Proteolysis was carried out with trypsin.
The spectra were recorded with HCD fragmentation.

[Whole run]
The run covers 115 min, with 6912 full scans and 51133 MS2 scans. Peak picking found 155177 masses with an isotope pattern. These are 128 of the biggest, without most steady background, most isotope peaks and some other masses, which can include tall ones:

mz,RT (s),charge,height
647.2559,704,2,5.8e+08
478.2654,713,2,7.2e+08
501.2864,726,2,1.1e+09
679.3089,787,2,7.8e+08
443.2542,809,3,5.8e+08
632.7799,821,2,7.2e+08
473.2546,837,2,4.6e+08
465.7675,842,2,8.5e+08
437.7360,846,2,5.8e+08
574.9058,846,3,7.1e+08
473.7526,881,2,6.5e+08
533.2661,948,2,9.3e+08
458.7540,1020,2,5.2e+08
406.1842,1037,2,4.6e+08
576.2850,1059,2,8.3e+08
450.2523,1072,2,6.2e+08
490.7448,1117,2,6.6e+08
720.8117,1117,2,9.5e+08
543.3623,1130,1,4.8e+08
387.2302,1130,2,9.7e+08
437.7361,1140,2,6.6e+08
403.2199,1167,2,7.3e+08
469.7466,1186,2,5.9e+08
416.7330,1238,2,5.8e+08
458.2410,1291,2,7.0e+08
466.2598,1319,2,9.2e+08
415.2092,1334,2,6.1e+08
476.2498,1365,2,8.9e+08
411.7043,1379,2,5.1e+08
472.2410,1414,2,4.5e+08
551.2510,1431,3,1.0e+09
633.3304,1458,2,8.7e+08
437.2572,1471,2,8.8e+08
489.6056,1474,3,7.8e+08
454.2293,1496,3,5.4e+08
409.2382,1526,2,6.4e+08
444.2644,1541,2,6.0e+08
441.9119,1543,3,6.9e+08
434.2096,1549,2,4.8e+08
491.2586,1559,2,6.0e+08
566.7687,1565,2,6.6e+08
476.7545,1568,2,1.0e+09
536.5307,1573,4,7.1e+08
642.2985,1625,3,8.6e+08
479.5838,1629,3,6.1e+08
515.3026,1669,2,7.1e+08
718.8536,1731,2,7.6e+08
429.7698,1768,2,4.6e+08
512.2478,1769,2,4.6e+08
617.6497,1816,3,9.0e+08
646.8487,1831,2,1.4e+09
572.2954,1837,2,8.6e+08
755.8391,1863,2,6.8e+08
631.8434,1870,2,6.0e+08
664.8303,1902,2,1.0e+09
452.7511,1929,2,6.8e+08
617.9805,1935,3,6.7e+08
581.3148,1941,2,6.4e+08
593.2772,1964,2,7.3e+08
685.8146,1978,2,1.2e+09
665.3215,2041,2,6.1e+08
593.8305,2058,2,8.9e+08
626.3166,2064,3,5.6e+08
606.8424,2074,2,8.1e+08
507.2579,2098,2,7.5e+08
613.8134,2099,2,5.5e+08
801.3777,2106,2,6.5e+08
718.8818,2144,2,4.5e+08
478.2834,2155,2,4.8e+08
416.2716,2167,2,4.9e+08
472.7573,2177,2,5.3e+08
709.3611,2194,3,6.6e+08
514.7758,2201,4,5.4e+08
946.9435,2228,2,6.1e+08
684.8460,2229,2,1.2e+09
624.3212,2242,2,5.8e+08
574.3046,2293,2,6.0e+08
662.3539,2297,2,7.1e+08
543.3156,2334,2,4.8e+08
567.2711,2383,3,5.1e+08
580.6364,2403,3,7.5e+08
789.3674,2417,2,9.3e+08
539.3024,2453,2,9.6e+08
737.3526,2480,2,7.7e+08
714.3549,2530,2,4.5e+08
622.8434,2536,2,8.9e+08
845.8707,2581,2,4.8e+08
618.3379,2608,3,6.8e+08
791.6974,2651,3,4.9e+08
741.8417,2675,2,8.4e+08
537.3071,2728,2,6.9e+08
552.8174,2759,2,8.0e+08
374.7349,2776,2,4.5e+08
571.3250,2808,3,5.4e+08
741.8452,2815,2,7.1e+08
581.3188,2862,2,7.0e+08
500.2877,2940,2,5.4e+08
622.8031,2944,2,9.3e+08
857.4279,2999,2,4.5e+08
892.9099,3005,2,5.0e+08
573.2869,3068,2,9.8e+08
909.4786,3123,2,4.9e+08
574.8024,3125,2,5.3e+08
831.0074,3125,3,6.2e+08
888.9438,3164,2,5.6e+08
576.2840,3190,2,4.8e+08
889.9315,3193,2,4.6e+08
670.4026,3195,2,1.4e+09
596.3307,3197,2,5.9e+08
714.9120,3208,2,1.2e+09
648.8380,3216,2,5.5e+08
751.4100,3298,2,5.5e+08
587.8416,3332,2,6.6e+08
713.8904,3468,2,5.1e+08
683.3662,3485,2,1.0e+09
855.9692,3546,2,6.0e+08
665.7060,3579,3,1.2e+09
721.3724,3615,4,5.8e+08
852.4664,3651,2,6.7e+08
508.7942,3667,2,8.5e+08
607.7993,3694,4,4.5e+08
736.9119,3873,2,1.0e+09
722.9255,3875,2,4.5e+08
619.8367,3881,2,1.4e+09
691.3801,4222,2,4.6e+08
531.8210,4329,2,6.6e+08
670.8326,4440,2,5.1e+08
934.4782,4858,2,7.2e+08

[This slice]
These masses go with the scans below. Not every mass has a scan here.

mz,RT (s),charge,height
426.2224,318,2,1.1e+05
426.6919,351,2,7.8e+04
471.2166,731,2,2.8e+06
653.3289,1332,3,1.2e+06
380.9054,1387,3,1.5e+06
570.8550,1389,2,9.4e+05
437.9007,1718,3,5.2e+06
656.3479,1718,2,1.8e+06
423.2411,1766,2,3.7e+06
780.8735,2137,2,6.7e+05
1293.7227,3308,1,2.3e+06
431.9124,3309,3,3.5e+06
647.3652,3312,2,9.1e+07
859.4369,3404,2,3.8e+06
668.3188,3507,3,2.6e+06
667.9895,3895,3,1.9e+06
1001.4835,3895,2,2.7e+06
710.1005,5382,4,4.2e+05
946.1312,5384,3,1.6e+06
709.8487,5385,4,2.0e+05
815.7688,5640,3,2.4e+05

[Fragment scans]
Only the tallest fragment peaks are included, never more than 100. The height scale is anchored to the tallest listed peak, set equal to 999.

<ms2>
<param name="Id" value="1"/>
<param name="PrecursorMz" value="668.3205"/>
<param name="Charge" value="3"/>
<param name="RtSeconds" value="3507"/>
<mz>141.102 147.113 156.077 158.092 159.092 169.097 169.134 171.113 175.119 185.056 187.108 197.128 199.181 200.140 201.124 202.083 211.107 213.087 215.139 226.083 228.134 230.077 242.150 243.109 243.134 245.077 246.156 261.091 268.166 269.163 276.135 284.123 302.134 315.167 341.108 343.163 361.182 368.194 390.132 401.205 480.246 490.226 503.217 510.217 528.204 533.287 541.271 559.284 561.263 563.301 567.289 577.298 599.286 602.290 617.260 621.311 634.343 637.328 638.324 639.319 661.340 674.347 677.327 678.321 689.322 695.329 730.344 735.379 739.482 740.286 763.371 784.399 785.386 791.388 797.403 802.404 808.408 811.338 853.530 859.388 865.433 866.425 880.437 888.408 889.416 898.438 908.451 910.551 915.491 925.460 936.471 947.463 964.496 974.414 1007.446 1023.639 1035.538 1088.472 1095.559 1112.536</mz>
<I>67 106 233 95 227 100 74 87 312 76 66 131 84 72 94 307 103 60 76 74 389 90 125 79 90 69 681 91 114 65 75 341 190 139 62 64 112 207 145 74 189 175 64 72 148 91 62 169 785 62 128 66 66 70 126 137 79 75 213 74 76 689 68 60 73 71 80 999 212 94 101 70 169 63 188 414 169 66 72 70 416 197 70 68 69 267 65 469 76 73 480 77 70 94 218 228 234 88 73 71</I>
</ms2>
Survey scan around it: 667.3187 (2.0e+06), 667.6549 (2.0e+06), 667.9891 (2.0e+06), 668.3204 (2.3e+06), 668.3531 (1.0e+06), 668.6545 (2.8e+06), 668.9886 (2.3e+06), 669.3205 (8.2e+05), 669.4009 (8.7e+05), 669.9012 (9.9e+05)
Peaks accounted for:
  175.119 y1 +R
  246.156 y2 +A
  361.182 y3 +D
  490.226 y4 +E
  561.263 y5 +A
  674.347 y6 +I
  802.404 y7 +Q
  915.491 y8 +L
  888.408 y15++
  228.134 b2 +VQ
  617.260 b5 +MEE
  730.344 b6 +L
  859.388 b7 +E
  974.414 b8 +D
  158.092 y1-NH3
  784.399 y7-H2O
  785.386 y7-NH3
  211.107 b2-NH3
  200.140 a2
  343.163 DNL internal
  390.132 MEE internal
  503.217 MEEL internal
Call: VQMEELEDNLQIAEDAR (0.99)

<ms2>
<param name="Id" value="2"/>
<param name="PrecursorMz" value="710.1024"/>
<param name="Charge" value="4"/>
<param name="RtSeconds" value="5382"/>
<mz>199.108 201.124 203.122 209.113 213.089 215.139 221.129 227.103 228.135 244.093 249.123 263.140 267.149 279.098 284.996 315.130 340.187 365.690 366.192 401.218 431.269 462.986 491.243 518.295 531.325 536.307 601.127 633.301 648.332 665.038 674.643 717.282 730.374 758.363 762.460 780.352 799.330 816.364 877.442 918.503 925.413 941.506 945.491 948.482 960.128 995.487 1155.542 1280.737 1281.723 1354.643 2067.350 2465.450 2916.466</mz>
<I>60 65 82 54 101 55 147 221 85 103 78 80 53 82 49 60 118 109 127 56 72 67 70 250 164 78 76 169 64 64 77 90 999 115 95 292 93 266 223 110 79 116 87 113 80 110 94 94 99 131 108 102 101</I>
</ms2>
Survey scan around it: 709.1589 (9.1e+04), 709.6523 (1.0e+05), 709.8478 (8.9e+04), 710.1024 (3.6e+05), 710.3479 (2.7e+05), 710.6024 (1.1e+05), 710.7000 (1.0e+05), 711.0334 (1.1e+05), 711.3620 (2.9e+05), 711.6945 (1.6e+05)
Peaks accounted for:
  518.295 y4
  730.374 y6 +PD
  365.690 y6++
  877.442 y7 +F
  948.482 y8 +A
  1354.643 y11 +YDQ
  717.282 b6
  816.364 b7 +V
  1155.542 b10 +PEI
  799.330 b7-NH3
  203.122 a2
  315.130 DQA internal
  340.187 PEI internal
  366.192 y6++ isotope
Call: MVDEQNVPEILTLYDQAFPDLTER as its M+1 isotope (0.90)

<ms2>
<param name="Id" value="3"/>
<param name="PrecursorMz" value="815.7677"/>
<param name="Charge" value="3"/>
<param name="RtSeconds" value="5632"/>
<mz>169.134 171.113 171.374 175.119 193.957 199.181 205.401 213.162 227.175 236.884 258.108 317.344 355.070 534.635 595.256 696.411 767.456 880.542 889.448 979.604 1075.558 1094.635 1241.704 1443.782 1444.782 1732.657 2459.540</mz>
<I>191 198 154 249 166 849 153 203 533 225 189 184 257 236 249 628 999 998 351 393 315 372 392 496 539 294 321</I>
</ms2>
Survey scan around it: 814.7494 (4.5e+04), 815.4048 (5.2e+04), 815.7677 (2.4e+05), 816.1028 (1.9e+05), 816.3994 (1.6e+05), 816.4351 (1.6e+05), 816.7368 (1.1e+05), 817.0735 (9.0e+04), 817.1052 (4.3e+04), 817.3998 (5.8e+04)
Peaks accounted for:
  175.119 y1 +R
  696.411 y6
  767.456 y7 +A
  880.542 y8 +L
  979.604 y9 +V
  1094.635 y10 +D
  1241.704 y11 +F
  1443.782 y13 +AM
  227.175 b2 +LL
  199.181 a2
  213.162 VL internal
  1444.782 y13 isotope
Call: LLTSSADNSIAMFDVLAGTLLHR (0.90)

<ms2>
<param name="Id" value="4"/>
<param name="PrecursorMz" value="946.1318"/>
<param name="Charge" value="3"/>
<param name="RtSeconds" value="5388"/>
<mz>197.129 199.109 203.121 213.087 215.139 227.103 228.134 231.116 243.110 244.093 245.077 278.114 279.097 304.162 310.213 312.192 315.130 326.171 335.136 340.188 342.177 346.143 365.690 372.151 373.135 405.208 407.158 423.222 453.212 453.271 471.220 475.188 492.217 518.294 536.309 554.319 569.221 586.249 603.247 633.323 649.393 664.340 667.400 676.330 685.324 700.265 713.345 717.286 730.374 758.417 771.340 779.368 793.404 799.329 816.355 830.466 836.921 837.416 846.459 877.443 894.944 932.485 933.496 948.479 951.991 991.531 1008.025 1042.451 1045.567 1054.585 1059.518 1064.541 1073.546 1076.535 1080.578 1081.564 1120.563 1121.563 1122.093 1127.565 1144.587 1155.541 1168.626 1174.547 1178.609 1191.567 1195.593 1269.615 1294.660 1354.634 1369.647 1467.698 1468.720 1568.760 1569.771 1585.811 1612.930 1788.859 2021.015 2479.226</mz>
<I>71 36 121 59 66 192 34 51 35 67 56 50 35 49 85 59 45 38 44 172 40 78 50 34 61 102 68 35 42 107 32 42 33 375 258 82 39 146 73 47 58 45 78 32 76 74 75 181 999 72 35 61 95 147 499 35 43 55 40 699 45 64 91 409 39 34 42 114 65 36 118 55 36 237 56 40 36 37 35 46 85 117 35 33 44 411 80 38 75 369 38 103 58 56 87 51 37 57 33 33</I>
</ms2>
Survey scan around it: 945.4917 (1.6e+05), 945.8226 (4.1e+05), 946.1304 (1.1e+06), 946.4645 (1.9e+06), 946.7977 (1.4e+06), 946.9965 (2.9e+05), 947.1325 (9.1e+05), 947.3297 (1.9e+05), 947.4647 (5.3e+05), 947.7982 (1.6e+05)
Peaks accounted for:
  304.162 y2 +ER
  405.208 y3 +T
  518.294 y4 +L
  633.323 y5 +D
  730.374 y6 +P
  365.690 y6++
  877.443 y7 +F
  948.479 y8 +A
  1076.535 y9 +Q
  1191.567 y10 +D
  1354.634 y11 +Y
  1467.698 y12 +L
  1568.760 y13 +T
  2021.015 y17
  231.116 b2 +MV
  346.143 b3 +D
  475.188 b4 +E
  603.247 b5 +Q
  717.286 b6 +N
  816.355 b7 +V
  1042.451 b9 +PE
  1155.541 b10 +I
  713.345 y6-NH3
  1059.518 y9-NH3
  1174.547 y10-NH3
  700.265 b6-NH3
  799.329 b7-NH3
  203.121 a2
  197.129 VP internal
  199.109 PE-CO internal
  213.087 PD internal
  215.139 LT internal
  227.103 PE internal
  243.110 QN internal
  244.093 DQ internal
  245.077 DE internal
  279.097 YD internal
  315.130 DQA internal
  326.171 VPE internal
  340.188 PEI internal
  342.177 QNV internal
  372.151 EQN internal
  373.135 DEQ internal
  407.158 YDQ internal
  453.271 PEIL internal
  471.220 EQNV internal
  554.319 PEILT internal
  667.400 PEILTL internal
  1569.771 y13 isotope
Call: MVDEQNVPEILTLYDQAFPDLTER (0.99)

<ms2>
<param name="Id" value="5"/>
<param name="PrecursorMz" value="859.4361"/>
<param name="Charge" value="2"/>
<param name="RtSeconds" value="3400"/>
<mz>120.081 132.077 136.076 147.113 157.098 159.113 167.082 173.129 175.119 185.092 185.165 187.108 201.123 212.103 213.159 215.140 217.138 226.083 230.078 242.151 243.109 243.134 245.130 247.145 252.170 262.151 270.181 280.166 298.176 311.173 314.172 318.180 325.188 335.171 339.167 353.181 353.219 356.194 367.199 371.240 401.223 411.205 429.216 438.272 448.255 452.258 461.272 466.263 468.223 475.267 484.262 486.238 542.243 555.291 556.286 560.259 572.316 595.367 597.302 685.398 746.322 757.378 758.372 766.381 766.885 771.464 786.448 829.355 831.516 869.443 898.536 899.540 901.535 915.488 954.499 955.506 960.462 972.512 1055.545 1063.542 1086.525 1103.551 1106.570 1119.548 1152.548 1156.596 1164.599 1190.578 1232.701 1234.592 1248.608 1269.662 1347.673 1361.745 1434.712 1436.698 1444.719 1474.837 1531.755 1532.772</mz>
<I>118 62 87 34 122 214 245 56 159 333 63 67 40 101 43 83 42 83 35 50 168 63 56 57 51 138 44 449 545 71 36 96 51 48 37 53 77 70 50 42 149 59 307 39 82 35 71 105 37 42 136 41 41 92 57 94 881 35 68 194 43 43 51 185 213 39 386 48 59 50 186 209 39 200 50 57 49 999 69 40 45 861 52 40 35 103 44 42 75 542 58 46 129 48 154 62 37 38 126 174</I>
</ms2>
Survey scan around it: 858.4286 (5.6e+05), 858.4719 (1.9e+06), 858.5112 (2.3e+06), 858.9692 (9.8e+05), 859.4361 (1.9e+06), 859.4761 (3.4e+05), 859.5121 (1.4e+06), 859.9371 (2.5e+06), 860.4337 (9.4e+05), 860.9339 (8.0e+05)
Peaks accounted for:
  175.119 y1 +R
  262.151 y2 +S
  475.267 y4 +NV
  572.316 y5 +P
  685.398 y6 +L
  786.448 y7 +T
  915.488 y8 +E
  972.512 y9 +G
  1103.551 y10 +M
  1234.592 y11 +M
  1347.673 y12 +L
  1434.712 y13 +S
  1531.755 y14 +P
  766.381 y14++
  187.108 b2 +SV
  555.291 y5-NH3
  954.499 y9-H2O
  1086.525 y10-NH3
  757.378 y14-H2O++
  353.181 b4-H2O
  466.263 b5-H2O
  597.302 b6-H2O
  159.113 a2
  157.098 PS-CO internal
  167.082 PS-H2O internal
  173.129 SL-CO internal
  185.092 PS internal
  201.123 SL internal
  212.103 PN internal
  215.140 TL internal
  217.138 LM-CO internal
  245.130 LM internal
  280.166 PSL-H2O internal
  298.176 PSL internal
  311.173 PNV internal
  325.188 LPN internal
  429.216 PSLM internal
  560.259 PSLMM internal
  766.885 y14++ isotope
  955.506 y9-H2O isotope
Call: SVPSLMMGETLPNVSR (0.99)

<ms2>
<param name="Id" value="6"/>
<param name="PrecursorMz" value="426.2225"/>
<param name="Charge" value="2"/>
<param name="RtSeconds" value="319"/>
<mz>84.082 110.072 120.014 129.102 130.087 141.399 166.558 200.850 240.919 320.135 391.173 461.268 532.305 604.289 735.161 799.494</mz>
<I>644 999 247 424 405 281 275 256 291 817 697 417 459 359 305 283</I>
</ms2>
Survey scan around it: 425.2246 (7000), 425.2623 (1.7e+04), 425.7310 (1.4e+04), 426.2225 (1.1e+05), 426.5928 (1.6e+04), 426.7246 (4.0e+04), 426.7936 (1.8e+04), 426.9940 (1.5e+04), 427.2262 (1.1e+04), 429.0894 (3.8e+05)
Peaks accounted for:
  461.268 y4
  532.305 y5 +A
  320.135 b3 +[Gln->pyro-Glu]-QAH
  391.173 b4 +A
  604.289 b6 +VN
  129.102 y1-H2O
  130.087 y1-NH3
  84.082 immonium K-NH3
  110.072 immonium H
Call: [Gln->pyro-Glu]-QAHAVNTK (0.90)

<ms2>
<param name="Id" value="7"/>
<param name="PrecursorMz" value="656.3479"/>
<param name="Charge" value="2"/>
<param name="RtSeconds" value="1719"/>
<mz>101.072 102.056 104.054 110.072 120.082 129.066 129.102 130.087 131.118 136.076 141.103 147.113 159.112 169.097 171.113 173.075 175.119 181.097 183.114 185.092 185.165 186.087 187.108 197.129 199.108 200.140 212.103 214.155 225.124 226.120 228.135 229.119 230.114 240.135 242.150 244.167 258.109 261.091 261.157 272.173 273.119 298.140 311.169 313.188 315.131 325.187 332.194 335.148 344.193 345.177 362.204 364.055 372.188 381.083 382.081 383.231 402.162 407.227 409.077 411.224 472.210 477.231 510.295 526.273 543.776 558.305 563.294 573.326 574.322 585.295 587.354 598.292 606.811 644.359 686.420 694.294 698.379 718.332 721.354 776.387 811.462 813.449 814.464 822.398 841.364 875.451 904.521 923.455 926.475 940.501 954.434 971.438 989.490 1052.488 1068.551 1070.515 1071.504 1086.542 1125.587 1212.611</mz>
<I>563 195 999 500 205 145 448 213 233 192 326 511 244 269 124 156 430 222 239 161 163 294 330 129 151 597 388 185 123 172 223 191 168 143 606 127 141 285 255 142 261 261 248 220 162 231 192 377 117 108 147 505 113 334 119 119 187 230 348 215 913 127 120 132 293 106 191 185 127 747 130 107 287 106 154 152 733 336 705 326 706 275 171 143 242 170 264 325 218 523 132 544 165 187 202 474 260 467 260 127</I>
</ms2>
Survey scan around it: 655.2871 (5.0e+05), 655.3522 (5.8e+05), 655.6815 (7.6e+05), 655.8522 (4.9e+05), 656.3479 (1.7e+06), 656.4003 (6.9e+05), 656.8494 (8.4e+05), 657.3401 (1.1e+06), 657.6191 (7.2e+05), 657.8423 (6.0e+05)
Peaks accounted for:
  175.119 y1 +R
  335.148 y2 +C[Carbamidomethyl]
  472.210 y3 +H
  585.295 y4 +I
  698.379 y5 +L
  811.462 y6 +L
  940.501 y7 +E
  1068.551 y8 +Q
  1125.587 y9 +G
  563.294 y9++
  1212.611 y10 +S
  606.811 y10++
  187.108 b2 +VS
  372.188 b4 +GQ
  526.273 y8-NH3++
  598.292 y10-NH3++
  169.097 b2-H2O
  226.120 b3-H2O
  159.112 a2
  344.193 a4
  273.119 SGQ internal
  315.131 GQE internal
  402.162 SGQE internal
  101.072 immonium Q
  102.056 immonium E
  110.072 immonium H
Call: VSGQELLIHC[Carbamidomethyl]R (0.99)

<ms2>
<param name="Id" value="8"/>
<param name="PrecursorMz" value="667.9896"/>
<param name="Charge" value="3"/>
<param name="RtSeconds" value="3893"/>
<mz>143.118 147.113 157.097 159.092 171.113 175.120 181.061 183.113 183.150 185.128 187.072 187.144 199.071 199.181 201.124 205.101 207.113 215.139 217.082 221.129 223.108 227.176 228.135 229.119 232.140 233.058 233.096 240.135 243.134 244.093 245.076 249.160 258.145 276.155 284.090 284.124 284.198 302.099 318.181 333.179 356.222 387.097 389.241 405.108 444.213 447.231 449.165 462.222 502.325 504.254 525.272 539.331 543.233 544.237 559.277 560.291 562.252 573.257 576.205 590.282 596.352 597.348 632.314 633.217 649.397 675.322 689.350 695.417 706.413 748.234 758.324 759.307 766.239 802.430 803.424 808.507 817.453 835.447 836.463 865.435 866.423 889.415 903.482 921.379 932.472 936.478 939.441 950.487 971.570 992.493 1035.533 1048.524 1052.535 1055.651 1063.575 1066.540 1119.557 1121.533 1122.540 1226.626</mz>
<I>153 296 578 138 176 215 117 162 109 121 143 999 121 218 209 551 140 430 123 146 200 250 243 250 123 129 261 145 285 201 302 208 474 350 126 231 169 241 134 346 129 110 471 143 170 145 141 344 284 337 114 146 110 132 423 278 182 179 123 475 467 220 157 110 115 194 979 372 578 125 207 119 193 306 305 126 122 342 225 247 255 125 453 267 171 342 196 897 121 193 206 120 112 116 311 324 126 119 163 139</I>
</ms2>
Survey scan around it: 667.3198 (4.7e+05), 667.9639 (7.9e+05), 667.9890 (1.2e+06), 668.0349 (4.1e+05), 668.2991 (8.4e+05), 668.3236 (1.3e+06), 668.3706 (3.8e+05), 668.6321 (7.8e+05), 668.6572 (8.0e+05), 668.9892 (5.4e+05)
Peaks accounted for:
  147.113 y1 +K
  276.155 y2 +E
  389.241 y3 +L
  502.325 y4 +L
  649.397 y5 +F
  706.413 y6 +G
  835.447 y7 +E
  950.487 y8 +D
  1063.575 y9 +L
  1226.626 y10 +Y
  171.113 b2 +LG
  228.135 b3 +G
  258.145 y2-H2O
  817.453 y7-H2O
  932.472 y8-H2O
  543.233 b6-NH3
  758.324 b8-H2O
  759.307 b8-NH3
  921.379 b9-H2O
  143.118 a2
  284.090 DEG-H2O internal
  302.099 DEG internal
  318.181 GFL internal
  356.222 LLE internal
  449.165 DEGF internal
Call: LGGSMNESYLDEGFLLEK (0.99)

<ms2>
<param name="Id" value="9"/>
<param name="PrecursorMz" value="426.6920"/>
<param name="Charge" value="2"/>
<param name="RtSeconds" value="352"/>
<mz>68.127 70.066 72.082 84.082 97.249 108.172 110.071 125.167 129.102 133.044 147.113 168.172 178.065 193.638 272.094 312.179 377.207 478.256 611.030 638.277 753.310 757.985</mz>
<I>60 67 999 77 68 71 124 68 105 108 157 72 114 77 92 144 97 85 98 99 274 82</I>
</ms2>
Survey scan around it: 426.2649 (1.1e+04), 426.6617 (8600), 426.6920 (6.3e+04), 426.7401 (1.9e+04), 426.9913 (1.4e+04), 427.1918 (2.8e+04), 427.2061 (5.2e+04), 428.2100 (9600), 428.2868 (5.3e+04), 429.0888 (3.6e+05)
Peaks accounted for:
  147.113 y1 +K
  377.207 y3 +TE
  478.256 y4 +T
  638.277 y5 +C[Carbamidomethyl]
  753.310 y6 +D
  129.102 y1-H2O
  72.082 immonium V
  84.082 immonium K-NH3
  133.044 immonium C(cam)
Call: VDC[Carbamidomethyl]TTEK (0.99)

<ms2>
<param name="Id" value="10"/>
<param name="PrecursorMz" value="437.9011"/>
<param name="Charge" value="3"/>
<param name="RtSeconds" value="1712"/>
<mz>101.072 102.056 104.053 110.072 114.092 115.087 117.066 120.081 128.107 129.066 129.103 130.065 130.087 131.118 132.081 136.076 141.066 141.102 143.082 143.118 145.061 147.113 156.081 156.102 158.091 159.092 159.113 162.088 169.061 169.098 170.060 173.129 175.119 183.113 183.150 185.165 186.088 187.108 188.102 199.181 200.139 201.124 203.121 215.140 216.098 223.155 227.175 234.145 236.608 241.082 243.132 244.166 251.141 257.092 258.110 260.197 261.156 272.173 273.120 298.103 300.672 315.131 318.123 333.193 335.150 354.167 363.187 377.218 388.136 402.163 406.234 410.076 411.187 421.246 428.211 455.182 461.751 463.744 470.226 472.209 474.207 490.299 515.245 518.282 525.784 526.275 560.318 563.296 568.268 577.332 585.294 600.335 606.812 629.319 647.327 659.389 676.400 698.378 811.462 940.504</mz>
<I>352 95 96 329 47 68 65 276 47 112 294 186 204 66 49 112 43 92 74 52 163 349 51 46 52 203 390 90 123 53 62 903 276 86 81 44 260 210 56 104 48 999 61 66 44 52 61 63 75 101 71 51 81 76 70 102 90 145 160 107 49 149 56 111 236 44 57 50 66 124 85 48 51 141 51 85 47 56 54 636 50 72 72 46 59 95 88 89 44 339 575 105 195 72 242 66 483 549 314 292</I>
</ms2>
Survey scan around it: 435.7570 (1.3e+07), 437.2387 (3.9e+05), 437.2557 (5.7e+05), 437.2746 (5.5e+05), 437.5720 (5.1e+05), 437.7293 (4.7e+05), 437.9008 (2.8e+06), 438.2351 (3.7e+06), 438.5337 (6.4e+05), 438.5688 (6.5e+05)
Same neutral mass as scan 7, at another charge and at about the same time. Shared peaks include scan 7's y2, y3, y4, y5, y6, y7, y9++ and y10++.
Peaks accounted for:
  175.119 y1 +R
  335.150 y2 +C[Carbamidomethyl]
  472.209 y3 +H
  236.608 y3++
  585.294 y4 +I
  698.378 y5 +L
  811.462 y6 +L
  406.234 y6++
  940.504 y7 +E
  563.296 y9++ +GQ
  606.812 y10++ +S
  187.108 b2 +VS
  158.091 y1-NH3
  318.123 y2-NH3
  455.182 y3-NH3
  568.268 y4-NH3
  461.751 y7-H2O++
  525.784 y8-H2O++
  526.275 y8-NH3++
  169.098 b2-H2O
  159.113 a2
  273.120 SGQ internal
  315.131 GQE internal
  402.163 SGQE internal
  101.072 immonium Q
  102.056 immonium E
  110.072 immonium H
Call: VSGQELLIHC[Carbamidomethyl]R (0.99)

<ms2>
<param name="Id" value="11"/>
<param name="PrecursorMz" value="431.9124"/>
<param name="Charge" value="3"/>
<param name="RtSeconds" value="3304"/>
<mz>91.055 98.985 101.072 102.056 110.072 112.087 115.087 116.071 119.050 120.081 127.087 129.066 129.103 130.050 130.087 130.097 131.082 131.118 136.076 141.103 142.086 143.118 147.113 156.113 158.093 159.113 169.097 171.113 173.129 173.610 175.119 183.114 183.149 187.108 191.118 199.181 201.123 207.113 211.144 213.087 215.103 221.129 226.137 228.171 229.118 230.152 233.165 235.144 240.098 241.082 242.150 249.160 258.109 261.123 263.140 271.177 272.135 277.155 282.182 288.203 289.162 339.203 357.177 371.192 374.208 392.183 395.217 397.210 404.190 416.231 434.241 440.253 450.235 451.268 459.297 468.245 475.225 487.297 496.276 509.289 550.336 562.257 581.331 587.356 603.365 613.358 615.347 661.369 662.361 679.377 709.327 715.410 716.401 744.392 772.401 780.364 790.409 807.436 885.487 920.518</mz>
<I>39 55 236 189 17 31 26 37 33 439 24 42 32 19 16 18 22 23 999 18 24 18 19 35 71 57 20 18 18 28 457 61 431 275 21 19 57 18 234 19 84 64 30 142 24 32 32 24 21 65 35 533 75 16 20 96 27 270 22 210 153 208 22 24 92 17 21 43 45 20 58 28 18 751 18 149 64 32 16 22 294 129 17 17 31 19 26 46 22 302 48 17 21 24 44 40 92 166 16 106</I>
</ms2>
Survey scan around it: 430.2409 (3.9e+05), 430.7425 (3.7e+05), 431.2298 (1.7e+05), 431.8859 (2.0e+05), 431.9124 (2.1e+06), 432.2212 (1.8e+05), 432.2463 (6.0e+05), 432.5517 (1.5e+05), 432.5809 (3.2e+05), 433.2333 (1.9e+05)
Peaks accounted for:
  175.119 y1 +R
  288.203 y2 +I
  451.268 y3 +Y
  226.137 y3++
  550.336 y4 +V
  679.377 y5 +E
  807.436 y6 +Q
  920.518 y7 +L
  509.289 y8++ +P
  277.155 b2 +LY
  374.208 b3 +P
  487.297 b4 +L
  615.347 b5 +Q
  744.392 b6 +E
  158.093 y1-NH3
  271.177 y2-NH3
  434.241 y3-NH3
  661.369 y5-H2O
  790.409 y6-NH3
  395.217 y6-H2O++
  249.160 a2
  459.297 a4
  587.356 a5
  716.401 a6
  183.149 PL-CO internal
  201.123 EV-CO internal
  211.144 PL internal
  229.118 EV internal
  235.144 VY-CO internal
  240.098 QE-H2O internal
  242.150 LQ internal
  258.109 QE internal
  261.123 YP internal
  263.140 VY internal
  339.203 PLQ internal
  357.177 QEV internal
  371.192 LQE internal
  392.183 EVY internal
  468.245 PLQE internal
  101.072 immonium Q
  102.056 immonium E
  112.087 immonium R-NH3
  136.076 immonium Y
Call: LYPLQEVYIR (0.99)
Apparently also in the isolation window: DVLSVAFSADNR/3 at m/z 431.89, with b2 215.103, y2 289.162, y3 404.190, y4 475.225, y5 562.257, y6 709.327, y7 780.364

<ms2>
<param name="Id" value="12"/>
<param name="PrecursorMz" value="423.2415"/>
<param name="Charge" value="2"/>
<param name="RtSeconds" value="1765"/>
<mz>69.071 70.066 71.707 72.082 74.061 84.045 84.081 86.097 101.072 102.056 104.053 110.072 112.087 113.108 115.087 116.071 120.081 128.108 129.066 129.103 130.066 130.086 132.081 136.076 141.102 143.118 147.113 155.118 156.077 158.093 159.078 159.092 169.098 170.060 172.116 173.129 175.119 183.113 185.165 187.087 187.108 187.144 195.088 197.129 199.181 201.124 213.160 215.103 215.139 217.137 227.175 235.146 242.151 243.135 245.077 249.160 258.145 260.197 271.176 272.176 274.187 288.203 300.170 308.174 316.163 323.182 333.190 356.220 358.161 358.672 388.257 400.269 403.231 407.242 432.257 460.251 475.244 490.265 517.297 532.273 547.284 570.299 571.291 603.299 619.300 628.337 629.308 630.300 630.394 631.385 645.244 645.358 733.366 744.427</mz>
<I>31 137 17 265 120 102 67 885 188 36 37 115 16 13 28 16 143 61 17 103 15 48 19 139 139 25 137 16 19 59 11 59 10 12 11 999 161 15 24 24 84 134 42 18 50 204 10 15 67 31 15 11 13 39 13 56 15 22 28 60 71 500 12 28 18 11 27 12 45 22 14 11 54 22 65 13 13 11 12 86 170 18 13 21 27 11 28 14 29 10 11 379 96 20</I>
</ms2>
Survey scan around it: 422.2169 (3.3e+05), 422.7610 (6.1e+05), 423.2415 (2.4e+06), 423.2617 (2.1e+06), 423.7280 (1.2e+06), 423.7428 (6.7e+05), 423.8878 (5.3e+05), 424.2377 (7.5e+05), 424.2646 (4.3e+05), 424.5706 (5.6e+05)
Peaks accounted for:
  175.119 y1 +R
  288.203 y2 +I
  403.231 y3 +D
  532.273 y4 +E
  645.358 y5 +L
  323.182 y5++
  744.427 y6 +V
  201.124 b2 +TV
  158.093 y1-NH3
  271.176 y2-NH3
  628.337 y5-NH3
  183.113 b2-H2O
  74.061 a1
  173.129 a2
  185.165 VL-CO internal
  213.160 VL internal
  215.139 LE-CO internal
  243.135 LE internal
  245.077 ED internal
  358.161 LED internal
  72.082 immonium V
  84.045 immonium E-H2O
  86.097 immonium L/I
  102.056 immonium E
  112.087 immonium R-NH3
Call: TVLEDIR (0.99)

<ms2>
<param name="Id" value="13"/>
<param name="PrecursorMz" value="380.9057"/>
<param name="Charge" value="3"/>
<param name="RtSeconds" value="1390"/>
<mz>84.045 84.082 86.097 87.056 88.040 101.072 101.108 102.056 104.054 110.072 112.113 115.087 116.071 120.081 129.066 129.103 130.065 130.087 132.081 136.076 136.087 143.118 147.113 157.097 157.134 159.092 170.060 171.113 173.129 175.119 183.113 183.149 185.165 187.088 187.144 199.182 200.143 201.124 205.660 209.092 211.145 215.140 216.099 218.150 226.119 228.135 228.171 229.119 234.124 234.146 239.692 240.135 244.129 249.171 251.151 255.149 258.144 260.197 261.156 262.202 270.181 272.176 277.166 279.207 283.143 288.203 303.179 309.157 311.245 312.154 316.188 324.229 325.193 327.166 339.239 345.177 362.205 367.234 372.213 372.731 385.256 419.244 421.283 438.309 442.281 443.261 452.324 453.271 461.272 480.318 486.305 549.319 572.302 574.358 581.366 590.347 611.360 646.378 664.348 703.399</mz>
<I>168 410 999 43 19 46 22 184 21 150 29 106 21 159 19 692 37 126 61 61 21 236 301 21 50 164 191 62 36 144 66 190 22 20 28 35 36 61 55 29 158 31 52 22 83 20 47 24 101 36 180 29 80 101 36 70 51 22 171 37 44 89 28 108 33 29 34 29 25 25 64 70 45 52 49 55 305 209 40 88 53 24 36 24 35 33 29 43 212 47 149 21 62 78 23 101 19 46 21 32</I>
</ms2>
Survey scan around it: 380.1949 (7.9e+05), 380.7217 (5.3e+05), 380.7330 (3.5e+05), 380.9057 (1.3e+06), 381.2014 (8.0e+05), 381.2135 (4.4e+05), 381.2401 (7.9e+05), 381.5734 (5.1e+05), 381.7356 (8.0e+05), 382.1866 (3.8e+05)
Peaks accounted for:
  147.113 y1 +K
  261.156 y2 +N
  362.205 y3 +T
  461.272 y4 +V
  703.399 y6 +LE
  228.171 b2 +VK
  438.309 b4 +PL
  129.103 y1-H2O
  130.087 y1-NH3
  244.129 y2-NH3
  345.177 y3-NH3
  443.261 y4-H2O
  572.302 y5-H2O
  211.145 b2-NH3
  421.283 b4-NH3
  324.229 PLL internal
  339.239 KPL internal
  452.324 KPLL internal
  453.271 PLLE internal
  84.045 immonium E-H2O
  84.082 immonium K-NH3
  86.097 immonium L/I
  87.056 immonium N
  101.108 immonium K
  102.056 immonium E
Call: VKPLLEVTNK (0.99)

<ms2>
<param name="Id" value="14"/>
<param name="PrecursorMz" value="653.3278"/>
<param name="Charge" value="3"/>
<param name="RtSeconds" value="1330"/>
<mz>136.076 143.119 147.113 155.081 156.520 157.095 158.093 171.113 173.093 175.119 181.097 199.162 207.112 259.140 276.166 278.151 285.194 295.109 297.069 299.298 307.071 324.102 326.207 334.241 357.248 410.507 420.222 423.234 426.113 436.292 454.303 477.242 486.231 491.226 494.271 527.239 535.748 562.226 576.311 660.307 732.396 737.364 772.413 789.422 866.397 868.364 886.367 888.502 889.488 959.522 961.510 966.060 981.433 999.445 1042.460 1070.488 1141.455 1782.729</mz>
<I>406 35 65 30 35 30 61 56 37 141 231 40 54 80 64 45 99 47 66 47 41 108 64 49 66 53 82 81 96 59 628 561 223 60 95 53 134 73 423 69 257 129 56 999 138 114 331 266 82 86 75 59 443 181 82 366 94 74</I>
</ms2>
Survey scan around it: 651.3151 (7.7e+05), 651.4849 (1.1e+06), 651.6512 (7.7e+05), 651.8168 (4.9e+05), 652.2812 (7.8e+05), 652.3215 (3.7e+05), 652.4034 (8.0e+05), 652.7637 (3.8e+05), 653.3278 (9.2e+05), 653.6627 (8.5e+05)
Peaks accounted for:
  175.119 y1 +R
  276.166 y2 +T
  420.222 y4 +GS
  477.242 y5 +G
  576.311 y6 +V
  732.396 y8 +GV
  789.422 y9 +G
  959.522 y11 +AV
  886.367 b10
  999.445 b11 +I
  1070.488 b12 +A
  535.748 b12++
  158.093 y1-NH3
  259.140 y2-NH3
  868.364 b10-H2O
  981.433 b11-H2O
  491.226 b11-H2O++
  527.239 b12-NH3++
  143.119 GI-CO internal
  171.113 GI internal
Call: TSNTHGSGSGIAVGGVVGGSTR (0.90)

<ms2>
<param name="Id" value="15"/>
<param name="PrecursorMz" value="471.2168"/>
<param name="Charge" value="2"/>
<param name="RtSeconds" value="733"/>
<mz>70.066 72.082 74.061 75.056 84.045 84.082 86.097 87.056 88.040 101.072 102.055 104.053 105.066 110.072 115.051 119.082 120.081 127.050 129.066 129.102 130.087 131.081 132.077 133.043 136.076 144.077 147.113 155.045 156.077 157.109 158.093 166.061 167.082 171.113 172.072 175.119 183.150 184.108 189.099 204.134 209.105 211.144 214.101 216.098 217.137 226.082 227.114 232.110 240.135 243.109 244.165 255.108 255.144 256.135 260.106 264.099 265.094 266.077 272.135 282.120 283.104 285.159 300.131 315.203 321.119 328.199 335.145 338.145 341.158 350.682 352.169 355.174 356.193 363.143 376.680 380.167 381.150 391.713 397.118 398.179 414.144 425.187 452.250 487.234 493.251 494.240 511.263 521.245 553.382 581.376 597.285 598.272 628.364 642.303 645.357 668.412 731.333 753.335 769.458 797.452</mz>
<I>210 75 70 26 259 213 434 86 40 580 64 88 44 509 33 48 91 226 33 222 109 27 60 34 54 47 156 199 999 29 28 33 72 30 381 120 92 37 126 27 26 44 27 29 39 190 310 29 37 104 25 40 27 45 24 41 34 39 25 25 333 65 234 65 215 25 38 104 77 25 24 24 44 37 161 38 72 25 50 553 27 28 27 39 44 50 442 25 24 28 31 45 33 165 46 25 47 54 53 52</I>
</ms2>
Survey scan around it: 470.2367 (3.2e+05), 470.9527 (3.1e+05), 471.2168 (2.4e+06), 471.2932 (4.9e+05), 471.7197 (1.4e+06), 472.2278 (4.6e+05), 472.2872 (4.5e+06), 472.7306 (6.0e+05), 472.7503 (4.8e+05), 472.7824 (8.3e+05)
Peaks accounted for:
  156.077 y1 +H
  227.114 y2 +A
  341.158 y3 +N
  398.179 y4 +G
  511.263 y5 +L
  256.135 y5++
  642.303 y6 +M
  172.072 b2 +GN
  300.131 b3 +Q
  209.105 y2-H2O
  380.167 y4-H2O
  381.150 y4-NH3
  494.240 y5-NH3
  753.335 y7-NH3
  155.045 b2-NH3
  282.120 b3-H2O
  283.104 b3-NH3
  414.144 b4-NH3
  144.077 a2
  272.135 a3
  171.113 LG internal
  232.110 QM-CO internal
  243.109 NQ internal
  260.106 QM internal
  356.193 LGNA internal
  487.234 NQML internal
  84.045 immonium Q-NH3
  86.097 immonium L/I
  87.056 immonium N
  101.072 immonium Q
  104.053 immonium M
  110.072 immonium H
Call: GNQMLGNAH (0.99)

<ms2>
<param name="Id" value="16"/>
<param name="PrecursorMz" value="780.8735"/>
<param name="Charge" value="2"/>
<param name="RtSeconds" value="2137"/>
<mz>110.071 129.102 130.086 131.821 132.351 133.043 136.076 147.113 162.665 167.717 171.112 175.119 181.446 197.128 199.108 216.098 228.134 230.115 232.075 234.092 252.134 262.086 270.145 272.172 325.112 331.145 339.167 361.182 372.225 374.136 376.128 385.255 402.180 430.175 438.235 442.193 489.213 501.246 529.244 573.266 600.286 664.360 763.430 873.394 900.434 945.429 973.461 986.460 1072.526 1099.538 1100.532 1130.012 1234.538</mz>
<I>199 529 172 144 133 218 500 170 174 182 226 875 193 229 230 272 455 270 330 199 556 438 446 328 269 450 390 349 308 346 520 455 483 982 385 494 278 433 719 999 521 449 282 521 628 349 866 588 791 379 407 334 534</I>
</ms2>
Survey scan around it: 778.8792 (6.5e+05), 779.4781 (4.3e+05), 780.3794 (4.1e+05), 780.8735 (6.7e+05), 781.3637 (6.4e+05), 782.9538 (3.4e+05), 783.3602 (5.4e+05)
Peaks accounted for:
  175.119 y1 +R
  272.172 y2 +P
  385.255 y3 +L
  973.461 y9
  1072.526 y10 +V
  262.086 b2 +C[Carbamidomethyl]T
  376.128 b3 +N
  489.213 b4 +I
  133.043 a1
  234.092 a2
Call: C[Carbamidomethyl]TNIVTGEEGDLPR (0.99)

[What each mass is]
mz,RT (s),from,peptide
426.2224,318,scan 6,[Gln->pyro-Glu]-QAHAVNTK
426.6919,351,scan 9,VDC[Carbamidomethyl]TTEK
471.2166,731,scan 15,GNQMLGNAH
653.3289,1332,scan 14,TSNTHGSGSGIAVGGVVGGSTR
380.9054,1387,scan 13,VKPLLEVTNK
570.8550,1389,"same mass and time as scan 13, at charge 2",VKPLLEVTNK
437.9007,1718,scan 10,VSGQELLIHC[Carbamidomethyl]R
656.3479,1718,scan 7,VSGQELLIHC[Carbamidomethyl]R
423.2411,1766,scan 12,TVLEDIR
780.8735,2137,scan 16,C[Carbamidomethyl]TNIVTGEEGDLPR
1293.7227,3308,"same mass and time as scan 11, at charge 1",LYPLQEVYIR
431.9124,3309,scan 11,LYPLQEVYIR
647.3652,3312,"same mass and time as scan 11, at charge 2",LYPLQEVYIR
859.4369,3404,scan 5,SVPSLMMGETLPNVSR
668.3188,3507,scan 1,VQMEELEDNLQIAEDAR
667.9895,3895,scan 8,LGGSMNESYLDEGFLLEK
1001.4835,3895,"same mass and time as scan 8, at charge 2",LGGSMNESYLDEGFLLEK
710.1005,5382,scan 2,MVDEQNVPEILTLYDQAFPDLTER as its M+1 isotope
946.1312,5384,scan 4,MVDEQNVPEILTLYDQAFPDLTER
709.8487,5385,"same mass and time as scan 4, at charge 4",MVDEQNVPEILTLYDQAFPDLTER
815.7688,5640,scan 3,LLTSSADNSIAMFDVLAGTLLHR